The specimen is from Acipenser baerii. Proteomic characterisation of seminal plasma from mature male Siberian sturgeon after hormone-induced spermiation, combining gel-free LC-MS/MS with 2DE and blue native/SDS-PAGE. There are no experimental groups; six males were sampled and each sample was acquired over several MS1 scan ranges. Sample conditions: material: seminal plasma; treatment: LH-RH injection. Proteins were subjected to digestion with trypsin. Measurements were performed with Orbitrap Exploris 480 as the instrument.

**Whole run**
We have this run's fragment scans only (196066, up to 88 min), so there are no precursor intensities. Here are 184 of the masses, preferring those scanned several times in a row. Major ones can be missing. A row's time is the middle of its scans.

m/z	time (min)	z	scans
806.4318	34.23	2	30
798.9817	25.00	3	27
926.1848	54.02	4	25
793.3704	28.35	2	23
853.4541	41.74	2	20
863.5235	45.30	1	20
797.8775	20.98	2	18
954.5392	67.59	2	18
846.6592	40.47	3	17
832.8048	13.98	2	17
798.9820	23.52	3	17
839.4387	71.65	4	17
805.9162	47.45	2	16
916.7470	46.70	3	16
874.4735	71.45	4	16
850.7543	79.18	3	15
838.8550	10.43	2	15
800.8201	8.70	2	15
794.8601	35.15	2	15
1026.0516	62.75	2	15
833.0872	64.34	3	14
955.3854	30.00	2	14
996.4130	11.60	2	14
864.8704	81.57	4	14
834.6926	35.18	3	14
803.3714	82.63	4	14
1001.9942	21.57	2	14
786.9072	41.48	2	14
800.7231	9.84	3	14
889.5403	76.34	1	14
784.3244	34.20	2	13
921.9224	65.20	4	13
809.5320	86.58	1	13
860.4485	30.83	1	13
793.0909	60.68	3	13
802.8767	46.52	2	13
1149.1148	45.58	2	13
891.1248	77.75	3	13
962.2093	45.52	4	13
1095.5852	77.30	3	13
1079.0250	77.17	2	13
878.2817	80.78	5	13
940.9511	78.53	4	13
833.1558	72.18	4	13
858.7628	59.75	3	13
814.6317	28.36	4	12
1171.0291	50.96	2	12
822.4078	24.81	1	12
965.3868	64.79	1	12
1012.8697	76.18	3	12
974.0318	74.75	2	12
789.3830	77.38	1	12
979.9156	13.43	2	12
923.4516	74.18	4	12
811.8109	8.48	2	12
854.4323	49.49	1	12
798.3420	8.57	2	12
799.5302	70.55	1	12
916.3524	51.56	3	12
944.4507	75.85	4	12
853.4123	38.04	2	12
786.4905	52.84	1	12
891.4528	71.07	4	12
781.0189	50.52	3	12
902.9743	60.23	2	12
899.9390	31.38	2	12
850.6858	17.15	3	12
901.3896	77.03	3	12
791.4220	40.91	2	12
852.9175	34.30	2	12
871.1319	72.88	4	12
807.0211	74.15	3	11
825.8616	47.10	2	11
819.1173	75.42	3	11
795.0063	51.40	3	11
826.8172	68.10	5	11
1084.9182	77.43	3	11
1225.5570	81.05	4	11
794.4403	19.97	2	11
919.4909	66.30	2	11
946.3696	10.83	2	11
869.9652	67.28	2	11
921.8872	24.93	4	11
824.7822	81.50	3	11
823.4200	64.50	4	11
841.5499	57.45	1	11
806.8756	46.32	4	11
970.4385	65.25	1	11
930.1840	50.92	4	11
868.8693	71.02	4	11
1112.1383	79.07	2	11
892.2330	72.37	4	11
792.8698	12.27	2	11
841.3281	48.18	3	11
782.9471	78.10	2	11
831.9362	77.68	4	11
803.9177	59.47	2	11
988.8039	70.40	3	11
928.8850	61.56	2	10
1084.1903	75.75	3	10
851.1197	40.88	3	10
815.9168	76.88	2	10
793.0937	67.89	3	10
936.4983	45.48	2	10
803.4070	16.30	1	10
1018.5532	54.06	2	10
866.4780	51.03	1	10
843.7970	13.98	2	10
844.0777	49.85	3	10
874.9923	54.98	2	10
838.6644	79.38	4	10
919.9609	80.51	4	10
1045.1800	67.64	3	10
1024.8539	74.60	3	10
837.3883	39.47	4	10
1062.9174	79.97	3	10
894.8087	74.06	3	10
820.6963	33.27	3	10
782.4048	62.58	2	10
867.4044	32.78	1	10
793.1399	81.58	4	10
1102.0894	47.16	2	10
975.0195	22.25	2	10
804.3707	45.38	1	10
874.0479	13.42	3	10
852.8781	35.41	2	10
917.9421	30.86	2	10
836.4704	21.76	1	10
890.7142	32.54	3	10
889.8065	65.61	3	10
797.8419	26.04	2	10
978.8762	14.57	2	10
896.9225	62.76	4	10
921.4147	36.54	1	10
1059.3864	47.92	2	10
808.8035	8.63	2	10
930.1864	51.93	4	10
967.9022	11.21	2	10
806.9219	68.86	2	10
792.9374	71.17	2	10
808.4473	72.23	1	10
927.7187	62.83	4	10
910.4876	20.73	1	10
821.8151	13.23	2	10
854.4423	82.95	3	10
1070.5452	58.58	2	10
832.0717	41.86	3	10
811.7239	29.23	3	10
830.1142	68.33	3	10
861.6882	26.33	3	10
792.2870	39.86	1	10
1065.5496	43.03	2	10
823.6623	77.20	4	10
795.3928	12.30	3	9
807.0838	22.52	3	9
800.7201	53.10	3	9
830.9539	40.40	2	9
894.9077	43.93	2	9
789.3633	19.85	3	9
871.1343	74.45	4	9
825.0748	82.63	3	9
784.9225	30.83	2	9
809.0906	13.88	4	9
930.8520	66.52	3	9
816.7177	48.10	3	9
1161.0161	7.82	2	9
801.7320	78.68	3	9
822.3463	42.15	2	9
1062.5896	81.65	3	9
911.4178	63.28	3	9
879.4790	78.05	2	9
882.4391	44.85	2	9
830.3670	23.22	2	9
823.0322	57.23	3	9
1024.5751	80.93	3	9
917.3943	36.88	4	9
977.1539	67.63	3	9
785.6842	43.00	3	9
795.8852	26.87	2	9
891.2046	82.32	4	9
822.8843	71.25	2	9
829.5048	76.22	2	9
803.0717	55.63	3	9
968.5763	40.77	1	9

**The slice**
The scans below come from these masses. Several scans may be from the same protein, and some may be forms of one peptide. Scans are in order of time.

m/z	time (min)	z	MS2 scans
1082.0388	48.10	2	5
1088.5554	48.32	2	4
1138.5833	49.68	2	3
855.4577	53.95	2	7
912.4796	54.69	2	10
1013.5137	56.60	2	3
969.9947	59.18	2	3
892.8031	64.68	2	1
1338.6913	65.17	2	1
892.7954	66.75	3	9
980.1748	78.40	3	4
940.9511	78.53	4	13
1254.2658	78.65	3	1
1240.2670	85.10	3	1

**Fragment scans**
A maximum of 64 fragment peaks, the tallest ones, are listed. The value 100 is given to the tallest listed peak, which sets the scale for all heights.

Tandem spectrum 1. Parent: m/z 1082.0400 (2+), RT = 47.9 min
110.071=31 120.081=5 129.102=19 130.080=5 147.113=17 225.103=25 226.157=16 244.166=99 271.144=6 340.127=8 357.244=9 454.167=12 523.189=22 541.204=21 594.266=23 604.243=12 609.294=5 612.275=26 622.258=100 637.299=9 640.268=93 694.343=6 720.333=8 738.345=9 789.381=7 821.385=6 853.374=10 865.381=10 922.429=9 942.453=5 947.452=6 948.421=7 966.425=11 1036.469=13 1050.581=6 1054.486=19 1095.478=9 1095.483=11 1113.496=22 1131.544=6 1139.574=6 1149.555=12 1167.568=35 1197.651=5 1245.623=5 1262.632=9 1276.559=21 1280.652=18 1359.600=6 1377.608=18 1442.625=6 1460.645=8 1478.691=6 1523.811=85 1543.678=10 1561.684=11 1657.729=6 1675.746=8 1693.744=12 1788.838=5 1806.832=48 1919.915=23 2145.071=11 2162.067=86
Rank 1: HSDNSVPQTFYTTTNLIPK
Certainty: 99%
Protein: Ig mu chain C region (EOD39_18403, A0A444V141, Acipenser ruthenus)
Explained peaks: y1 147.113 | y2 244.166 | y9 1050.581 | y10 1197.651 | y13 1523.811 | b3 340.127 | b4 454.167 | b5 541.204 | b6 640.268 | b8 865.381 | b9 966.425 | b10 1113.496 | b11 1276.559 | b12 1377.608 | b15 1693.744 | b16 1806.832 | b17 1919.915 | y1-18 129.102 | y2-18 226.157 | b5-18 523.189 | b6-18 622.258 | b9-18 948.421 | b10-18 1095.483 | b12-18 1359.600 | b13-18 1460.645 | b14-18 1561.684 | b15-18 1675.746 | a6 612.275 | PQTFY internal 637.299 | PQTFYT internal 738.345 | imm(H) 110.071 | imm(F) 120.081

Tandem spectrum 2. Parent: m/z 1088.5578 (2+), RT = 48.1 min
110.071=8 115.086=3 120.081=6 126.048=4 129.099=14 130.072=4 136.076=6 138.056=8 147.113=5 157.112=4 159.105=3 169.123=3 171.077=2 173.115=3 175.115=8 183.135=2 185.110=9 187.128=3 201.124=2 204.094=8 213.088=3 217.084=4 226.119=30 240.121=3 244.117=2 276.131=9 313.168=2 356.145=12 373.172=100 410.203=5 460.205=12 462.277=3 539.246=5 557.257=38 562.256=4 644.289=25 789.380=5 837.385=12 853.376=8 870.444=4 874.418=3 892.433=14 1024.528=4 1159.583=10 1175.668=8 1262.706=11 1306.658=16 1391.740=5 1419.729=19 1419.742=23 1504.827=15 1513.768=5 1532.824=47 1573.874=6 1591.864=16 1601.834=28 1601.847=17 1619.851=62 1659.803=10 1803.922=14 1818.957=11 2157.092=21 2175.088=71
Rank 1: ELDGPSHRPAVFLLSPSPQE
Certainty: 90%
Protein: Ig mu chain C region (EOD39_18403, A0A444V141, Acipenser ruthenus)
Explained peaks: y3 373.172 | y4 460.205 | y5 557.257 | y6 644.289 | y8 870.444 | y17 1818.957 | b8 892.433 | b11 1159.583 | b12 1306.658 | b13 1419.742 | b14 1532.824 | b15 1619.851 | b17 1803.922 | y3-17 356.145 | y5-18 539.246 | b8-18 874.418 | b15-18 1601.847 | a13 1391.740 | a14 1504.827 | a15 1591.864 | LS internal 201.124 | PQ internal 226.119 | PSPQ internal 410.203 | imm(H) 110.071 | imm(F) 120.081

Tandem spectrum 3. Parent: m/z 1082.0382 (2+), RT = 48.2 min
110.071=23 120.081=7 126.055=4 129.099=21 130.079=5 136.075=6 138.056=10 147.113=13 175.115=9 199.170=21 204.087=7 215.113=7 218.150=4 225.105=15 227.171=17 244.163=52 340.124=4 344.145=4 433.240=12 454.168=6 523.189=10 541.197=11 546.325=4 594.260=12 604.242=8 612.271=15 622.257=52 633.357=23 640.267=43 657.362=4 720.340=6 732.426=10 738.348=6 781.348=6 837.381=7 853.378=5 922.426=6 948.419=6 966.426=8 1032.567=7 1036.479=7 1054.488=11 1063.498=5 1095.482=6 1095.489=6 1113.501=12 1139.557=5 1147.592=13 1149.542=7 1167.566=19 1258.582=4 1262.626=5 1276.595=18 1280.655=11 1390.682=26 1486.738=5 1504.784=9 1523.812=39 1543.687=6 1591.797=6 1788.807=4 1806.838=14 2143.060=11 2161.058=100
Same precursor as scan 1 and at about the same time. The peaks in common include scan 1's b5, b6, b9, b10, b16, y1, y2 and y13.
Rank 1: HSDNSVPQTFYTTTNLIPK
Certainty: 99%
Protein: Ig mu chain C region (EOD39_18403, A0A444V141, Acipenser ruthenus)
Explained peaks: y1 147.113 | y2 244.163 | y13 1523.812 | b3 340.124 | b4 454.168 | b5 541.197 | b6 640.267 | b9 966.426 | b10 1113.501 | b16 1806.838 | y9-18 1032.567 | b5-18 523.189 | b6-18 622.257 | b9-18 948.419 | b10-18 1095.489 | b14-18^2 781.348 | b16-18 1788.807 | a6 612.271 | PQTFYT internal 738.348 | imm(H) 110.071 | imm(F) 120.081 | imm(Y) 136.075

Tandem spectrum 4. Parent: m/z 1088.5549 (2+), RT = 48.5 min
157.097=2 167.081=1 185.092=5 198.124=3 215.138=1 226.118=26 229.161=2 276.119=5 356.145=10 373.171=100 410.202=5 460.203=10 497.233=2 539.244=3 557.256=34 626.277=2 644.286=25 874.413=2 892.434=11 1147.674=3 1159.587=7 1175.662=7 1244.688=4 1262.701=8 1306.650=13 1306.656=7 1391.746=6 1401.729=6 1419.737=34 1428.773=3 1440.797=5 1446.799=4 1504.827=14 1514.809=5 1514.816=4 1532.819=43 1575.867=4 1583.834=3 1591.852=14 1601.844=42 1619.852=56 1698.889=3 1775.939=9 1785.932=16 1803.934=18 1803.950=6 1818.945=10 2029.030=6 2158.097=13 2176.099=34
The same precursor as scan 2 and at about the same time. The peaks in common include that scan's b14, b15, b17, y3, y4, y5, y6 and y17.
Rank 1: ELDGPSHRPAVFLLSPSPQE
Certainty: 99%
Protein: Ig mu chain C region (EOD39_18403, A0A444V141, Acipenser ruthenus)
Explained peaks: y2 276.119 | y3 373.171 | y4 460.203 | y5 557.256 | y6 644.286 | y17 1818.945 | b8 892.434 | b11 1159.587 | b12 1306.656 | b13 1419.737 | b14 1532.819 | b15 1619.852 | b17 1803.934 | b19 2029.030 | y3-17 356.145 | y5-18 539.244 | y6-18 626.277 | b8-18 874.413 | b13-18 1401.729 | b14-18 1514.809 | b15-18 1601.844 | b16-18 1698.889 | b17-18 1785.932 | a2 215.138 | a13 1391.746 | a14 1504.827 | a15 1591.852 | a17 1775.939 | parent 2176.099 | PS-28 internal 157.097 | PS-18 internal 167.081 | PS internal 185.092 | PQ-28 internal 198.124 | PQ internal 226.118 | PSPQ internal 410.202

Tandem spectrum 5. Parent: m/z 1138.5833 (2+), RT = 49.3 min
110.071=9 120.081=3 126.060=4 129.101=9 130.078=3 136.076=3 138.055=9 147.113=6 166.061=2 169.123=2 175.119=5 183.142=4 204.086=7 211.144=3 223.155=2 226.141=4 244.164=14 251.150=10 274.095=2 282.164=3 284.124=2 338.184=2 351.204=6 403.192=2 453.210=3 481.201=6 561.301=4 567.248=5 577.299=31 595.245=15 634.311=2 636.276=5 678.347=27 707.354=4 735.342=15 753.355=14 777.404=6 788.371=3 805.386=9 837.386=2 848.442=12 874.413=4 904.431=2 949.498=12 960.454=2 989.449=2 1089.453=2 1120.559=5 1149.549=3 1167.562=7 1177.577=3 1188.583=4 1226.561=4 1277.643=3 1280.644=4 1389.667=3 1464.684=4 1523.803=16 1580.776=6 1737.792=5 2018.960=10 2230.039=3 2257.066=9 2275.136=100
Against scan 1, this peptide measures about 113.09 Da heavier. The peaks in common include that scan's y1, y2 and y13. Shifted by that mass: scan 1's b3 to 453.210 (b4 here), b4 to 567.248 (b5 here), b6 to 753.355 (b7 here), b10 to 1226.561 (b11 here), b11 to 1389.667 (b12 here).
Rank 1: LHSDNSVPQTFYTTTNLIPK
Certainty: 99%
Protein: Ig mu chain C region (EOD39_18403, A0A444V141, Acipenser ruthenus)
Explained peaks: y1 147.113 | y2 244.164 | y13 1523.803 | b2 251.150 | b3 338.184 | b4 453.210 | b5 567.248 | b7 753.355 | b11 1226.561 | b12 1389.667 | b17^2 960.454 | y1-18 129.101 | b6-18 636.276 | b7-18 735.342 | a2 223.155 | imm(H) 110.071 | imm(F) 120.081 | imm(Y) 136.076

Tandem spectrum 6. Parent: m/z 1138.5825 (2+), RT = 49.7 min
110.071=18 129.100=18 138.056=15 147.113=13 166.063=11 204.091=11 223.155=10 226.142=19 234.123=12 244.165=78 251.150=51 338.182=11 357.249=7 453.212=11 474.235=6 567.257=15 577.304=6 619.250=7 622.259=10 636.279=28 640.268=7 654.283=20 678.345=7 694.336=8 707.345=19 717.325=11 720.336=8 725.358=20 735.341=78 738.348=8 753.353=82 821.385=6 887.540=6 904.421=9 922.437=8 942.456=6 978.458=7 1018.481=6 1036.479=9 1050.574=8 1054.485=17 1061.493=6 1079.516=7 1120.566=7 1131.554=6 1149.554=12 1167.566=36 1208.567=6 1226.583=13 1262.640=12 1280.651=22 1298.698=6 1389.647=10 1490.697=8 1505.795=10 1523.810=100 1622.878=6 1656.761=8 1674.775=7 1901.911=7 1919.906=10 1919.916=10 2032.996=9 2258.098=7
Same precursor as scan 5 and at about the same time. The peaks in common include that scan's b4, b5, b7, b11, b12, y1, y2 and y13.
Rank 1: LHSDNSVPQTFYTTTNLIPK
Certainty: 99%
Protein: Ig mu chain C region (EOD39_18403, A0A444V141, Acipenser ruthenus)
Explained peaks: y1 147.113 | y2 244.165 | y3 357.249 | y9 1050.574 | y11 1298.698 | y13 1523.810 | y14 1622.878 | b2 251.150 | b3 338.182 | b4 453.212 | b5 567.257 | b6 654.283 | b7 753.353 | b9 978.458 | b10 1079.516 | b11 1226.583 | b12 1389.647 | b13 1490.697 | b17 1919.916 | b18 2032.996 | y13-18 1505.795 | b6-18 636.279 | b7-18 735.341 | b10-18 1061.493 | b11-18 1208.567 | b15-18 1674.775 | b17-18 1901.911 | a2 223.155 | a7 725.358 | PQTF internal 474.235 | PQTFYT internal 738.348 | imm(H) 110.071

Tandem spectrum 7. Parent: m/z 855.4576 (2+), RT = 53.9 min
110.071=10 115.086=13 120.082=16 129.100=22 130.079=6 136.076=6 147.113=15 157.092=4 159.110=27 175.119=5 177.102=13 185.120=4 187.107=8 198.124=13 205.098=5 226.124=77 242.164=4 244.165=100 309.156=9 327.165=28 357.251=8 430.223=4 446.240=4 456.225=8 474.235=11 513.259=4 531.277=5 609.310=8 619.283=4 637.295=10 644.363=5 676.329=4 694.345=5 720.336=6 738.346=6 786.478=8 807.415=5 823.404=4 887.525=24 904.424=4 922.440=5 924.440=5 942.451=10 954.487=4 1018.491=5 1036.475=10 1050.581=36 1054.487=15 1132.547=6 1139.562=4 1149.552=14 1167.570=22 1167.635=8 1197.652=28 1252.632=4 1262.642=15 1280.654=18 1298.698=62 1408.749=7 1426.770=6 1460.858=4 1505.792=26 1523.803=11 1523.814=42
Relative to scan 3, the neutral mass is about 453.16 Da lighter. Recurring here: that scan's y1, y2 and y13. Shifted by that mass: that scan's b6 to 187.107 (b2 here), b9 to 513.259 (b5 here).
Rank 1: SVPQTFYTTTNLIPK
Certainty: 99%
Protein: Ig mu chain C region (EOD39_18403, A0A444V141, Acipenser ruthenus)
Explained peaks: y1 147.113 | y2 244.165 | y3 357.251 | y7 786.478 | y8 887.525 | y9 1050.581 | y10 1197.652 | y11 1298.698 | y12 1426.770 | y13 1523.814 | b2 187.107 | b5 513.259 | b7 823.404 | b8 924.440 | y12-18 1408.749 | y13-18 1505.792 | a2 159.110 | PQT-18 internal 309.156 | PQT internal 327.165 | PQTF internal 474.235 | PQTFY internal 637.295 | PQTFYT internal 738.346 | imm(F) 120.082 | imm(Y) 136.076

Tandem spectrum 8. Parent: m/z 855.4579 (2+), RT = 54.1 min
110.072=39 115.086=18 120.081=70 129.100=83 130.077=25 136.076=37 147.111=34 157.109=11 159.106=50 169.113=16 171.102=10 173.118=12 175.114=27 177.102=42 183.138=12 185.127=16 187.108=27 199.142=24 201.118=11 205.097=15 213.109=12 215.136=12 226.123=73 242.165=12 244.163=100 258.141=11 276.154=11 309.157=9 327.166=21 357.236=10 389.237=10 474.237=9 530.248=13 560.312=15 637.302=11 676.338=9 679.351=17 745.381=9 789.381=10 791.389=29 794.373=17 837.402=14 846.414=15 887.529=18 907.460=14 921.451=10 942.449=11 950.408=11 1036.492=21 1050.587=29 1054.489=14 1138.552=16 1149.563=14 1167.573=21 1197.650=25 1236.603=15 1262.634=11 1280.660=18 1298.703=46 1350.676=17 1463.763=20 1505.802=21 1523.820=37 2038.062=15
Same precursor as scan 7 and at about the same time. The peaks in common include scan 7's b2, y1, y2, y8, y9, y10, y11 and y13.
Rank 1: SVPQTFYTTTNLIPK
Certainty: 99%
Protein: Ig mu chain C region (EOD39_18403, A0A444V141, Acipenser ruthenus)
Explained peaks: y1 147.111 | y2 244.163 | y8 887.529 | y9 1050.587 | y10 1197.650 | y11 1298.703 | y13 1523.820 | b2 187.108 | y13-18 1505.802 | PQT-18 internal 309.157 | PQT internal 327.166 | PQTF internal 474.237 | PQTFY internal 637.302 | imm(F) 120.081 | imm(Y) 136.076

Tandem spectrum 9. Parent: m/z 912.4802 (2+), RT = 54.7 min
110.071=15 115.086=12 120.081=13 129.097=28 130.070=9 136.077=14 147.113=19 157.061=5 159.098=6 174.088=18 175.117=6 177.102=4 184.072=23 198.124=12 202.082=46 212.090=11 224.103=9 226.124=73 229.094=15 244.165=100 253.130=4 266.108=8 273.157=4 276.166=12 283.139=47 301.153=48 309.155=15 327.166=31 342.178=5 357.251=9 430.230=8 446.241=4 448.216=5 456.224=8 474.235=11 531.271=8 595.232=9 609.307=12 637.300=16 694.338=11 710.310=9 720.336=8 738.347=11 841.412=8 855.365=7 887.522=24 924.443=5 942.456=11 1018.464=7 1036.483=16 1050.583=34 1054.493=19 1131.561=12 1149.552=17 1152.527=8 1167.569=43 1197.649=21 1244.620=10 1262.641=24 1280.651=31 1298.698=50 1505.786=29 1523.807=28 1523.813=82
Compared with scan 8, this peptide measures about 114.04 Da heavier. Shared peaks include scan 8's y1, y2, y8, y9, y10, y11 and y13. Moved by the same mass: scan 8's b2 to 301.153 (b3 here).
Rank 1: NSVPQTFYTTTNLIPK
Certainty: 99%
Protein: Ig mu chain C region (EOD39_18403, A0A444V141, Acipenser ruthenus)
Explained peaks: y1 147.113 | y2 244.165 | y3 357.251 | y8 887.522 | y9 1050.583 | y10 1197.649 | y11 1298.698 | y13 1523.813 | b2 202.082 | b3 301.153 | y13-18 1505.786 | b2-18 184.072 | b3-18 283.139 | a2 174.088 | a3 273.157 | PQT-18 internal 309.155 | PQT internal 327.166 | TTNL internal 430.230 | PQTF internal 474.235 | PQTFY internal 637.300 | PQTFYT internal 738.347 | imm(F) 120.081 | imm(Y) 136.077

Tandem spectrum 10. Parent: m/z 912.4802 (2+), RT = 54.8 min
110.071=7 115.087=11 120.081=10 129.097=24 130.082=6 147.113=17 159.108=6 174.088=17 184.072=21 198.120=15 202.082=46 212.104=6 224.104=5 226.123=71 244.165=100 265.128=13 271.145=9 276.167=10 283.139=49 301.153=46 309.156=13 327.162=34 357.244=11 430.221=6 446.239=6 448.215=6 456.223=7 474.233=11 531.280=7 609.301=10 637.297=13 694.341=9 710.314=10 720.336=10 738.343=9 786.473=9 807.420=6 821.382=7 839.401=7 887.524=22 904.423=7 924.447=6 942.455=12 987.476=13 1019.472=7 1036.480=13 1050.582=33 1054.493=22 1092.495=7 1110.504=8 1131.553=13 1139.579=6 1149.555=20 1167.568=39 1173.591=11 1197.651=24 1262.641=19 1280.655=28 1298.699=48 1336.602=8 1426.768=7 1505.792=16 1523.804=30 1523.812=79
The same precursor as scan 9 and at about the same time. Recurring here: scan 9's b3, y1, y2, y8, y9, y10, y11 and y13.
Rank 1: NSVPQTFYTTTNLIPK
Certainty: 99%
Protein: Ig mu chain C region (EOD39_18403, A0A444V141, Acipenser ruthenus)
Explained peaks: y1 147.113 | y2 244.165 | y7 786.473 | y8 887.524 | y9 1050.582 | y10 1197.651 | y11 1298.699 | y12 1426.768 | y13 1523.812 | b2 202.082 | b3 301.153 | y13-18 1505.792 | b2-18 184.072 | b3-18 283.139 | b6-18 609.301 | a2 174.088 | PQTF internal 474.233 | PQTFY internal 637.297 | PQTFYT internal 738.343 | imm(F) 120.081

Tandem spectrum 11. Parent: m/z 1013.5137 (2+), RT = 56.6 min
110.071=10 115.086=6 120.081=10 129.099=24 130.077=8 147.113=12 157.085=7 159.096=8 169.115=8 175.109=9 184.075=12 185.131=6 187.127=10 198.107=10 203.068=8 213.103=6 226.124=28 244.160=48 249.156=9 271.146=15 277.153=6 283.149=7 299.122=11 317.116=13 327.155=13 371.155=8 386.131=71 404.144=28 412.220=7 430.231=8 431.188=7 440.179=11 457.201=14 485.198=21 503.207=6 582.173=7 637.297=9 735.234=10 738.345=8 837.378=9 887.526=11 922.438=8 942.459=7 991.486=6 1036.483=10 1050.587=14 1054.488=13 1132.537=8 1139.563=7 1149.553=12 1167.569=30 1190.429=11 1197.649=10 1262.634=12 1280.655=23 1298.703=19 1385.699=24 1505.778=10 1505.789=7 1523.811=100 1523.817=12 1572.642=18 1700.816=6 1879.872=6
Relative to scan 3, this peptide measures about 137.05 Da lighter. Shared peaks include scan 3's y1 and y13. Shifted by that mass: scan 3's b3 to 203.068 (b2 here), b5 to 404.144 (b4 here), b6 to 503.207 (b5 here).
Rank 1: SDNSVPQTFYTTTNLIPK
Certainty: 90%
Protein: Ig mu chain C region (EOD39_18403, A0A444V141, Acipenser ruthenus)
Explained peaks: y1 147.113 | y8 887.526 | y9 1050.587 | y10 1197.649 | y11 1298.703 | y13 1523.811 | b2 203.068 | b4 404.144 | b5 503.207 | b17 1879.872 | y13-18 1505.789 | b4-18 386.131 | b5-18 485.198 | SVPQ internal 412.220 | TTNL internal 430.231 | PQTFY internal 637.297 | PQTFYT internal 738.345 | imm(F) 120.081

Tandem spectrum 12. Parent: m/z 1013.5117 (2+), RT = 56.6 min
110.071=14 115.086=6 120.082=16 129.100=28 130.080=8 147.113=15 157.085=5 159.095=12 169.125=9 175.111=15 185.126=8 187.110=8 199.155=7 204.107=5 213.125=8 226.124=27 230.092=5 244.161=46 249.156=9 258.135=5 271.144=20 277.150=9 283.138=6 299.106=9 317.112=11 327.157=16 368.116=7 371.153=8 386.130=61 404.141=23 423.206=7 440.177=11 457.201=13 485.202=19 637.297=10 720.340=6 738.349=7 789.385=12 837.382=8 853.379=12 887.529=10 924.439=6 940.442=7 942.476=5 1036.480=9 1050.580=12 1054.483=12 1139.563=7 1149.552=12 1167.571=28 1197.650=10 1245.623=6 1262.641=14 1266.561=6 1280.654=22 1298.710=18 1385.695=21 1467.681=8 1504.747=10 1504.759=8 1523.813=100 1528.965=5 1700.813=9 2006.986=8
The same precursor as scan 11 and at about the same time. Shared peaks include that scan's b4, y1, y8, y9, y10, y11 and y13.
Rank 1: SDNSVPQTFYTTTNLIPK
Certainty: 99%
Protein: Ig mu chain C region (EOD39_18403, A0A444V141, Acipenser ruthenus)
Explained peaks: y1 147.113 | y2 244.161 | y8 887.529 | y9 1050.580 | y10 1197.650 | y11 1298.710 | y13 1523.813 | b3 317.112 | b4 404.141 | b4-18 386.130 | b5-18 485.202 | PQTFY internal 637.297 | PQTFYT internal 738.349 | imm(F) 120.082

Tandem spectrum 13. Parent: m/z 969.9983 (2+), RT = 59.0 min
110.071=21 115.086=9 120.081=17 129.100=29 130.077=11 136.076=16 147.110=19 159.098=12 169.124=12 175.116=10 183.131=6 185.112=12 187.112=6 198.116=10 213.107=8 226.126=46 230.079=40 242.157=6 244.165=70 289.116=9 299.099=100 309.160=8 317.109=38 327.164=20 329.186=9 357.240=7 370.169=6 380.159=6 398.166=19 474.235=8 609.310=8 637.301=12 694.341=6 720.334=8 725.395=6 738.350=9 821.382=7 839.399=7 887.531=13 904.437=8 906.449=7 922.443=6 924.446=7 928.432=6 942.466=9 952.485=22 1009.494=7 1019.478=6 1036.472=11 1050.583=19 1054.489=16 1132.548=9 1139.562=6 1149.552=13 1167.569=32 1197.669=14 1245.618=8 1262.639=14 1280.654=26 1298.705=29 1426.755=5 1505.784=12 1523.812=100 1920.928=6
Compared with scan 12, the neutral mass is about 87.03 Da lighter. The peaks in common include that scan's y1, y2, y8, y9, y10, y11 and y13. Moved by the same mass: scan 12's b3 to 230.079 (b2 here), b4 to 317.109 (b3 here).
Rank 1: DNSVPQTFYTTTNLIPK
Certainty: 99%
Protein: Ig mu chain C region (EOD39_18403, A0A444V141, Acipenser ruthenus)
Explained peaks: y1 147.110 | y2 244.165 | y8 887.531 | y9 1050.583 | y10 1197.669 | y11 1298.705 | y12 1426.755 | y13 1523.812 | b2 230.079 | b3 317.109 | y13-18 1505.784 | b3-18 299.099 | b4-18 398.166 | a3 289.116 | PQT internal 327.164 | PQTF internal 474.235 | PQTFY internal 637.301 | PQTFYT internal 738.350 | imm(F) 120.081 | imm(Y) 136.076

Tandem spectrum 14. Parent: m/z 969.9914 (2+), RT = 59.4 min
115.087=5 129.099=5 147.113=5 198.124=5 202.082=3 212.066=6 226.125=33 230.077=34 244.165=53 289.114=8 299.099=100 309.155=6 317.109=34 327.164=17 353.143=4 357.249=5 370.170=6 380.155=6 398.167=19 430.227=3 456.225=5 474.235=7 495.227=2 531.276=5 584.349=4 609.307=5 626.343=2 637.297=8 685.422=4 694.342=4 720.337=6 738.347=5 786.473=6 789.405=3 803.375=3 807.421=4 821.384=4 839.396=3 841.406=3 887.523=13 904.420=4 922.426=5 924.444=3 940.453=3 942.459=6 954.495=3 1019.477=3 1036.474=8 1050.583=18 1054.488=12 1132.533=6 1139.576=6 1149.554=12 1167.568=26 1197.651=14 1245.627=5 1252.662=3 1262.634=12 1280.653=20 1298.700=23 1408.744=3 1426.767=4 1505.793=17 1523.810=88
The same precursor as scan 13 and at about the same time. Recurring here: scan 13's y1, y2, y8, y9, y10, y11, y12 and y13.
Rank 1: DNSVPQTFYTTTNLIPK
Certainty: 99%
Protein: Ig mu chain C region (EOD39_18403, A0A444V141, Acipenser ruthenus)
Explained peaks: y1 147.113 | y2 244.165 | y3 357.249 | y6 685.422 | y7 786.473 | y8 887.523 | y9 1050.583 | y10 1197.651 | y11 1298.700 | y12 1426.767 | y13 1523.810 | b2 230.077 | b3 317.109 | y12-18 1408.744 | y13-18 1505.793 | b2-18 212.066 | b3-18 299.099 | b4-18 398.167 | a2 202.082 | a3 289.114 | PQT-18 internal 309.155 | PQT internal 327.164 | TTNL internal 430.227 | PQTF internal 474.235 | PQTFY internal 637.297 | PQTFYT internal 738.347

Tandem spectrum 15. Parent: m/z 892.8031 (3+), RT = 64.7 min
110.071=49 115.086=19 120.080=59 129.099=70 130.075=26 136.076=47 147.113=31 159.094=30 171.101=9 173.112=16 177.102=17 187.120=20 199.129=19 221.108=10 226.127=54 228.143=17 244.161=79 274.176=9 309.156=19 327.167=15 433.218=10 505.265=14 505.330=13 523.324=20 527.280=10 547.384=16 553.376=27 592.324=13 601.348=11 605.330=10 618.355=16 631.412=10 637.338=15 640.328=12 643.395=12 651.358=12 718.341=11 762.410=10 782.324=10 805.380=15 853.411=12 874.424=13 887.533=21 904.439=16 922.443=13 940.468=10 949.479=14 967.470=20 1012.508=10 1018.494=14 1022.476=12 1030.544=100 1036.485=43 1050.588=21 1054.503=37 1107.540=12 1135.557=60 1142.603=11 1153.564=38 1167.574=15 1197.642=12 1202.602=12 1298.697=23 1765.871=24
Compared with scan 5, this peptide measures about 400.24 Da heavier. The peaks in common include that scan's y1 and y2. Shifted by that mass: that scan's b5 to 967.470 (b8 here).
Rank 1: ITWLHSDNSVPQTFYTTTNLIPK
Certainty: 90%
Protein: Ig mu chain C region (EOD39_18403, A0A444V141, Acipenser ruthenus)
Explained peaks: y1 147.113 | y2 244.161 | y8 887.533 | y9 1050.588 | y10 1197.642 | y11 1298.697 | y13^2 762.410 | b5 651.358 | b7 853.411 | b8 967.470 | b9 1054.503 | b10 1153.564 | b9-18 1036.485 | b10-18 1135.557 | b14-17^2 805.380 | PQT-18 internal 309.156 | PQT internal 327.167 | imm(H) 110.071 | imm(F) 120.080 | imm(Y) 136.076 | imm(W) 159.094

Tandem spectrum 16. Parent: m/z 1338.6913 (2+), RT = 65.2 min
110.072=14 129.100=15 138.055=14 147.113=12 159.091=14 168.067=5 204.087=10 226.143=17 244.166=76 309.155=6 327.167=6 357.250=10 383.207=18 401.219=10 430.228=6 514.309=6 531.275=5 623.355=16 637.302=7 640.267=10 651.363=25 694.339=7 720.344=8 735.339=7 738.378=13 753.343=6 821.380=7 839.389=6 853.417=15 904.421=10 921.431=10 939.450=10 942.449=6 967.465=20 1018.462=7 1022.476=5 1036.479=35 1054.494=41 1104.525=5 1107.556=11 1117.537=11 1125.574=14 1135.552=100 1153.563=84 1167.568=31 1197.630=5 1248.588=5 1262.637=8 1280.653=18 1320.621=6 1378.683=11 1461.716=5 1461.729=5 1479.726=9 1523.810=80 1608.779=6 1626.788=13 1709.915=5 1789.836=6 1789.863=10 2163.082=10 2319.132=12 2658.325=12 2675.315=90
The same neutral mass as scan 15, in a different charge state and at about the same time. Shared peaks include scan 15's b5, b7, b8, b9, b10, y1 and y2.
Rank 1: ITWLHSDNSVPQTFYTTTNLIPK
Certainty: 99%
Protein: Ig mu chain C region (EOD39_18403, A0A444V141, Acipenser ruthenus)
Explained peaks: y1 147.113 | y2 244.166 | y3 357.250 | y13 1523.810 | y15 1709.915 | y19 2163.082 | b3 401.219 | b4 514.309 | b5 651.363 | b7 853.417 | b8 967.465 | b9 1054.494 | b10 1153.563 | b12 1378.683 | b13 1479.726 | b14 1626.788 | b15 1789.863 | b3-18 383.207 | b9-18 1036.479 | b10-18 1135.552 | b13-18 1461.716 | b14-18 1608.779 | a10 1125.574 | PQT-18 internal 309.155 | PQT internal 327.167 | TTNL internal 430.228 | PQTFY internal 637.302 | imm(H) 110.072 | imm(W) 159.091

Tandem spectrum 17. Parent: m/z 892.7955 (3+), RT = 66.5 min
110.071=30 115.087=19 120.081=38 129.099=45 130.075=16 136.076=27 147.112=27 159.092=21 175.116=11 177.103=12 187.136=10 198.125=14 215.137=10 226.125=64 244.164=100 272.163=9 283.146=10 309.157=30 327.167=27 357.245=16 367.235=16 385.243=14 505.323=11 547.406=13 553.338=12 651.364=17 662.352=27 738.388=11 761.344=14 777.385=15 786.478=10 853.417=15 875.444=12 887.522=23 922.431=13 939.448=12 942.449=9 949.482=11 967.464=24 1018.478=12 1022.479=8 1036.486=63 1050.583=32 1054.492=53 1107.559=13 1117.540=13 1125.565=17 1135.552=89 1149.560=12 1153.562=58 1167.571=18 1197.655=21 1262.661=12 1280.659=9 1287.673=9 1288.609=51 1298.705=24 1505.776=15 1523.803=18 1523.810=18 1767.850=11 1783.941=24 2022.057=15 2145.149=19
Same neutral mass as scan 16, in a different charge state. The peaks in common include scan 16's b7, b8, b9, b10, y1, y2, y3 and y13.
Rank 1: ITWLHSDNSVPQTFYTTTNLIPK
Certainty: 99%
Protein: Ig mu chain C region (EOD39_18403, A0A444V141, Acipenser ruthenus)
Explained peaks: y1 147.112 | y2 244.164 | y3 357.245 | y7 786.478 | y8 887.522 | y9 1050.583 | y10 1197.655 | y11 1298.705 | y13 1523.810 | b2 215.137 | b5 651.364 | b6 738.388 | b7 853.417 | b8 967.464 | b9 1054.492 | b10 1153.562 | y13-18 1505.776 | b9-18 1036.486 | b10-18 1135.552 | a10 1125.565 | PQT-18 internal 309.157 | PQT internal 327.167 | imm(H) 110.071 | imm(F) 120.081 | imm(Y) 136.076 | imm(W) 159.092

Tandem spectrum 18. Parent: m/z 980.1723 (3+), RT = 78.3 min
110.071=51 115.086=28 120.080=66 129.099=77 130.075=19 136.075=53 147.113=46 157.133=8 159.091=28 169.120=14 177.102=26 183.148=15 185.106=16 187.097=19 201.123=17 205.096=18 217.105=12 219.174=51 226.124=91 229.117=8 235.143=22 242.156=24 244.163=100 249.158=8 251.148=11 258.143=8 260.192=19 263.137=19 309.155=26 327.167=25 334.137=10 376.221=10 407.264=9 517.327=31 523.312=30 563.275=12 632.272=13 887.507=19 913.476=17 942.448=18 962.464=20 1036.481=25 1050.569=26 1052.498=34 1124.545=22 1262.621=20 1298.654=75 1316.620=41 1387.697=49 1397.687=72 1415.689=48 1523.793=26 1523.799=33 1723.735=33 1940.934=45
Compared with scan 15, the neutral mass is about 262.11 Da heavier. Shared peaks include that scan's y1, y2 and y9. Shifted by that mass: scan 15's b5 to 913.476 (b7 here), b9 to 1316.620 (b11 here), b10 to 1415.689 (b12 here).
Rank 1: VYITWLHSDNSVPQTFYTTTNLIPK
Certainty: 90%
Protein: Ig mu chain C region (EOD39_18403, A0A444V141, Acipenser ruthenus)
Explained peaks: y1 147.113 | y2 244.163 | y8 887.507 | y9 1050.569 | y13 1523.799 | b2 263.137 | b3 376.221 | b7 913.476 | b11 1316.620 | b12 1415.689 | b12-18 1397.687 | b24-18^2 1387.697 | a2 235.143 | LH internal 251.148 | PQT-18 internal 309.155 | PQT internal 327.167 | imm(H) 110.071 | imm(F) 120.080 | imm(Y) 136.075 | imm(W) 159.091

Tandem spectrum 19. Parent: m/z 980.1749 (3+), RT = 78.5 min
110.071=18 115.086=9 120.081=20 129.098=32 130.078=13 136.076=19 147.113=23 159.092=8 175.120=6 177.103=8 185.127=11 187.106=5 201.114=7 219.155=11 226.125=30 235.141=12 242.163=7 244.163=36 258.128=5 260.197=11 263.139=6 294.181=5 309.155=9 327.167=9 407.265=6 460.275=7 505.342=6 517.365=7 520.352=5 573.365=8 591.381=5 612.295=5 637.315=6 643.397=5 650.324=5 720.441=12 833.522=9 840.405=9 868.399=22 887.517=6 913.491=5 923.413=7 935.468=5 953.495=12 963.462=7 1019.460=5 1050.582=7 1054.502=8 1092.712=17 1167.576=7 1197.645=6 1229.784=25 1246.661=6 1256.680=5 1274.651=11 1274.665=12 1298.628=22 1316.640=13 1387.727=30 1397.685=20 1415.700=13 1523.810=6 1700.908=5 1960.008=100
Same precursor as scan 18 and at about the same time. Recurring here: that scan's b7, b11, b12, y1, y2, y8, y9 and y13.
Rank 1: VYITWLHSDNSVPQTFYTTTNLIPK
Certainty: 90%
Protein: Ig mu chain C region (EOD39_18403, A0A444V141, Acipenser ruthenus)
Explained peaks: y1 147.113 | y2 244.163 | y8 887.517 | y9 1050.582 | y10 1197.645 | y13 1523.810 | b2 263.139 | b7 913.491 | b11 1316.640 | b12 1415.700 | b11-18 1298.628 | b12-18 1397.685 | a2 235.141 | PQT-18 internal 309.155 | PQT internal 327.167 | imm(H) 110.071 | imm(F) 120.081 | imm(Y) 136.076 | imm(W) 159.092

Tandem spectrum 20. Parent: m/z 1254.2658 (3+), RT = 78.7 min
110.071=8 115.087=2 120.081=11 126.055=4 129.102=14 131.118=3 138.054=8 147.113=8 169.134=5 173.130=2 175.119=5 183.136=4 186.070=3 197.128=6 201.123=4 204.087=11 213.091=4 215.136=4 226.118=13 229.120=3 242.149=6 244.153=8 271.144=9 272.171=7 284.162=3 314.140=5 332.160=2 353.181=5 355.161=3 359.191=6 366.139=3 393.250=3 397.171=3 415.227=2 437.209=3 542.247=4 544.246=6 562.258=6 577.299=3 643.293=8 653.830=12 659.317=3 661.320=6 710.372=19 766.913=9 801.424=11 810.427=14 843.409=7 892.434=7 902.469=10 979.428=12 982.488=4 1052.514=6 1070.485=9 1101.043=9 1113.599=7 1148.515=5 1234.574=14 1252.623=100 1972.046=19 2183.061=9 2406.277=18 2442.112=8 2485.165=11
Rank 1: ELDGPSHRPAVFLLSPSPQESTN(+0.98)GN(+0.98)GEVSLTC(+45.99)FVK
Certainty: 65%
Next best: ELDGPSHRPAVFLLSPSPQ(+0.98)ESTN(+0.98)GNGEVSLTC(+45.99)FVK (10%); ELDGPSHRPAVFLLSPSPQ(+0.98)ESTNGN(+0.98)GEVSLTC(+45.99)FVK (10%)
Protein: Ig mu chain C region (EOD39_18403, A0A444V141, Acipenser ruthenus)
Explained peaks, taking the likeliest candidate: y1 147.113 | y3 393.250 | y3^2 197.128 | y4 542.247 | y5 643.293 | y7 843.409 | y18^2 979.428 | b8 892.434 | b12^2 653.830 | b13^2 710.372 | b14^2 766.913 | b15^2 810.427 | b17^2 902.469 | y1-18 129.102 | b4-18 397.171 | b15-18^2 801.424 | a2 215.136 | PQE internal 355.161 | imm(H) 110.071 | imm(F) 120.081

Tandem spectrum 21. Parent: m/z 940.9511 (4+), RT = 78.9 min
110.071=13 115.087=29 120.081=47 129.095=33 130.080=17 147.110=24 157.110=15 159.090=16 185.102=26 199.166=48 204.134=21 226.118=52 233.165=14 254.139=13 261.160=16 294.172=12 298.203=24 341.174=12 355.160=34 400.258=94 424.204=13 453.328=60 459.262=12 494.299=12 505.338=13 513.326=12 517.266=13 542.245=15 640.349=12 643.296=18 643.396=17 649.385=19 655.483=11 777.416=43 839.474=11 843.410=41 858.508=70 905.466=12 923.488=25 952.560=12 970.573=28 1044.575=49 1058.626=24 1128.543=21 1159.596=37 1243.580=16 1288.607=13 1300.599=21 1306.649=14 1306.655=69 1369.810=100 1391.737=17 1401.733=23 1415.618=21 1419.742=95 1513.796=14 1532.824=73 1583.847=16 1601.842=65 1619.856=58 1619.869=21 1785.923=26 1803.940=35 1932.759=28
Compared with scan 2, this peptide measures about 1584.67 Da heavier. Shared peaks include that scan's b11, b12, b13, b14, b15 and b17.
Rank 1: ELDGPSHRPAVFLLSPSPQESTN(+0.98)GN(+0.98)GEVSLTC(+45.99)FVK
Certainty: 85%
Protein: Ig mu chain C region (EOD39_18403, A0A444V141, Acipenser ruthenus)
Explained peaks: y4 542.245 | y5 643.296 | y7 843.410 | y10 1128.543 | y11 1243.580 | y12 1300.599 | y13 1415.618 | b11 1159.596 | b12 1306.655 | b13 1419.742 | b14 1532.824 | b15 1619.856 | b17 1803.940 | b13-18 1401.733 | b15-18 1601.842 | b17-18 1785.923 | a13 1391.737 | PQE internal 355.160 | imm(H) 110.071 | imm(F) 120.081

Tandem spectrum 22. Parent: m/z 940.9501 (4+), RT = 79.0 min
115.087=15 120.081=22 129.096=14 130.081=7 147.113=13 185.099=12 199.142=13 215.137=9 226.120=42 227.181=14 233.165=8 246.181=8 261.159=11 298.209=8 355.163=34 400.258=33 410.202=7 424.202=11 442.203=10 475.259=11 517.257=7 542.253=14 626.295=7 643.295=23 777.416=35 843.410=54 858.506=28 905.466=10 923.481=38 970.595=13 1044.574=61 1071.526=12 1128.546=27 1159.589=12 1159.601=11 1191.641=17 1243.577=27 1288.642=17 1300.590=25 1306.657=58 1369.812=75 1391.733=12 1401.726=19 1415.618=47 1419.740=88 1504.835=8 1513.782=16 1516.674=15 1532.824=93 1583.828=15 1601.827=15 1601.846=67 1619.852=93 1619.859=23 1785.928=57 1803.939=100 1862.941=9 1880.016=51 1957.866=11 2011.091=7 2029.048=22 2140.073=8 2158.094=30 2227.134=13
Same precursor as scan 21 and at about the same time. Shared peaks include scan 21's b17, y4, y5, y7, y10, y11, y12 and y13.
Rank 1: ELDGPSHRPAVFLLSPSPQESTN(+0.98)GN(+0.98)GEVSLTC(+45.99)FVK
Certainty: 95%
Protein: Ig mu chain C region (EOD39_18403, A0A444V141, Acipenser ruthenus)
Explained peaks: y1 147.113 | y2 246.181 | y4 542.253 | y5 643.295 | y7 843.410 | y9 1071.526 | y10 1128.546 | y11 1243.577 | y12 1300.590 | y13 1415.618 | y14 1516.674 | y18 1957.866 | b11 1159.589 | b12 1306.657 | b13 1419.740 | b14 1532.824 | b15 1619.852 | b17 1803.939 | b19 2029.048 | b20 2158.094 | b12-18 1288.642 | b13-18 1401.726 | b15-18 1601.846 | b17-18 1785.928 | b20-18 2140.073 | b21-18 2227.134 | a2 215.137 | a14 1504.835 | PQ internal 226.120 | FL-28 internal 233.165 | FL internal 261.159 | PQE internal 355.163 | PSPQ internal 410.202 | imm(F) 120.081

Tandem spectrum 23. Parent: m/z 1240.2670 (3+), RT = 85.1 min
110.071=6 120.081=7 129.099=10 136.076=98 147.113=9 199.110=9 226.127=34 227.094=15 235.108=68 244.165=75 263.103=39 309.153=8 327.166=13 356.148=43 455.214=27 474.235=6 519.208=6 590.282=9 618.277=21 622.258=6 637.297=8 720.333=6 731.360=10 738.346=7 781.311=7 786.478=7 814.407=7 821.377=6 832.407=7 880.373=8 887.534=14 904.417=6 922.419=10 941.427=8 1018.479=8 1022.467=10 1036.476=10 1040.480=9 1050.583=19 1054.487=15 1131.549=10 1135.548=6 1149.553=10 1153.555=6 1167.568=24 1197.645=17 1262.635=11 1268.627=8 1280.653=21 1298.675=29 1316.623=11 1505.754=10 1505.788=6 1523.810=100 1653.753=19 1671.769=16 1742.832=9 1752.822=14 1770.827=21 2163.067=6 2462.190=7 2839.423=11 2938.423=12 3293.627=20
Against scan 19, this peptide measures about 780.28 Da heavier. The peaks in common include scan 19's y1, y2, y9, y10 and y13.
Rank 1: DFYPEEVYITWLHSDNSVPQTFYTTTNLIPK
Certainty: 90%
Protein: Ig mu chain C region (EOD39_18403, A0A444V141, Acipenser ruthenus)
Explained peaks: y1 147.113 | y2 244.165 | y7 786.478 | y9 1050.583 | y10 1197.645 | y13 1523.810 | y19 2163.067 | y24 2839.423 | y28 3293.627 | b2 263.103 | b6 781.311 | b7 880.373 | y13-18 1505.788 | a2 235.108 | PQT-18 internal 309.153 | PQT internal 327.166 | PEE internal 356.148 | PEEV internal 455.214 | PQTF internal 474.235 | YPEE internal 519.208 | PEEVY internal 618.277 | PQTFY internal 637.297 | PEEVYI internal 731.360 | PQTFYT internal 738.346 | imm(H) 110.071 | imm(F) 120.081 | imm(Y) 136.076

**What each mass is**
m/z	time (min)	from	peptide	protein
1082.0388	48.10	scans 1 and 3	HSDNSVPQTFYTTTNLIPK	Ig mu chain C region (A0A444V141)
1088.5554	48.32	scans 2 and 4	ELDGPSHRPAVFLLSPSPQE	Ig mu chain C region (A0A444V141)
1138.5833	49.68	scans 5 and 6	LHSDNSVPQTFYTTTNLIPK	Ig mu chain C region (A0A444V141)
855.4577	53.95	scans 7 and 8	SVPQTFYTTTNLIPK	Ig mu chain C region (A0A444V141)
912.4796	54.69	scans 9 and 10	NSVPQTFYTTTNLIPK	Ig mu chain C region (A0A444V141)
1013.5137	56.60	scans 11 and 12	SDNSVPQTFYTTTNLIPK	Ig mu chain C region (A0A444V141)
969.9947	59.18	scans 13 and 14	DNSVPQTFYTTTNLIPK	Ig mu chain C region (A0A444V141)
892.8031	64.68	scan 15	ITWLHSDNSVPQTFYTTTNLIPK	Ig mu chain C region (A0A444V141)
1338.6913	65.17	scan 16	ITWLHSDNSVPQTFYTTTNLIPK	Ig mu chain C region (A0A444V141)
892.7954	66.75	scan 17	ITWLHSDNSVPQTFYTTTNLIPK	Ig mu chain C region (A0A444V141)
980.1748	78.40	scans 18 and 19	VYITWLHSDNSVPQTFYTTTNLIPK	Ig mu chain C region (A0A444V141)
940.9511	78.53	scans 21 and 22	ELDGPSHRPAVFLLSPSPQESTN(+0.98)GN(+0.98)GEVSLTC(+45.99)FVK	Ig mu chain C region (A0A444V141)
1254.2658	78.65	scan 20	ELDGPSHRPAVFLLSPSPQESTN(+0.98)GN(+0.98)GEVSLTC(+45.99)FVK (site uncertain)	Ig mu chain C region (A0A444V141)
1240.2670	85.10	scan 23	DFYPEEVYITWLHSDNSVPQTFYTTTNLIPK	Ig mu chain C region (A0A444V141)

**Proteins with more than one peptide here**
- Scans 1, 2, 3, 4, 5, 6, 7, 8, 9, 10, 11, 12, 13, 14, 15, 16, 17, 18, 19, 20, 21, 22 and 23: 11 peptides of Ig mu chain C region (EOD39_18403, A0A444V141, Acipenser ruthenus). These scans cover residues 110-175 of its 245 residues.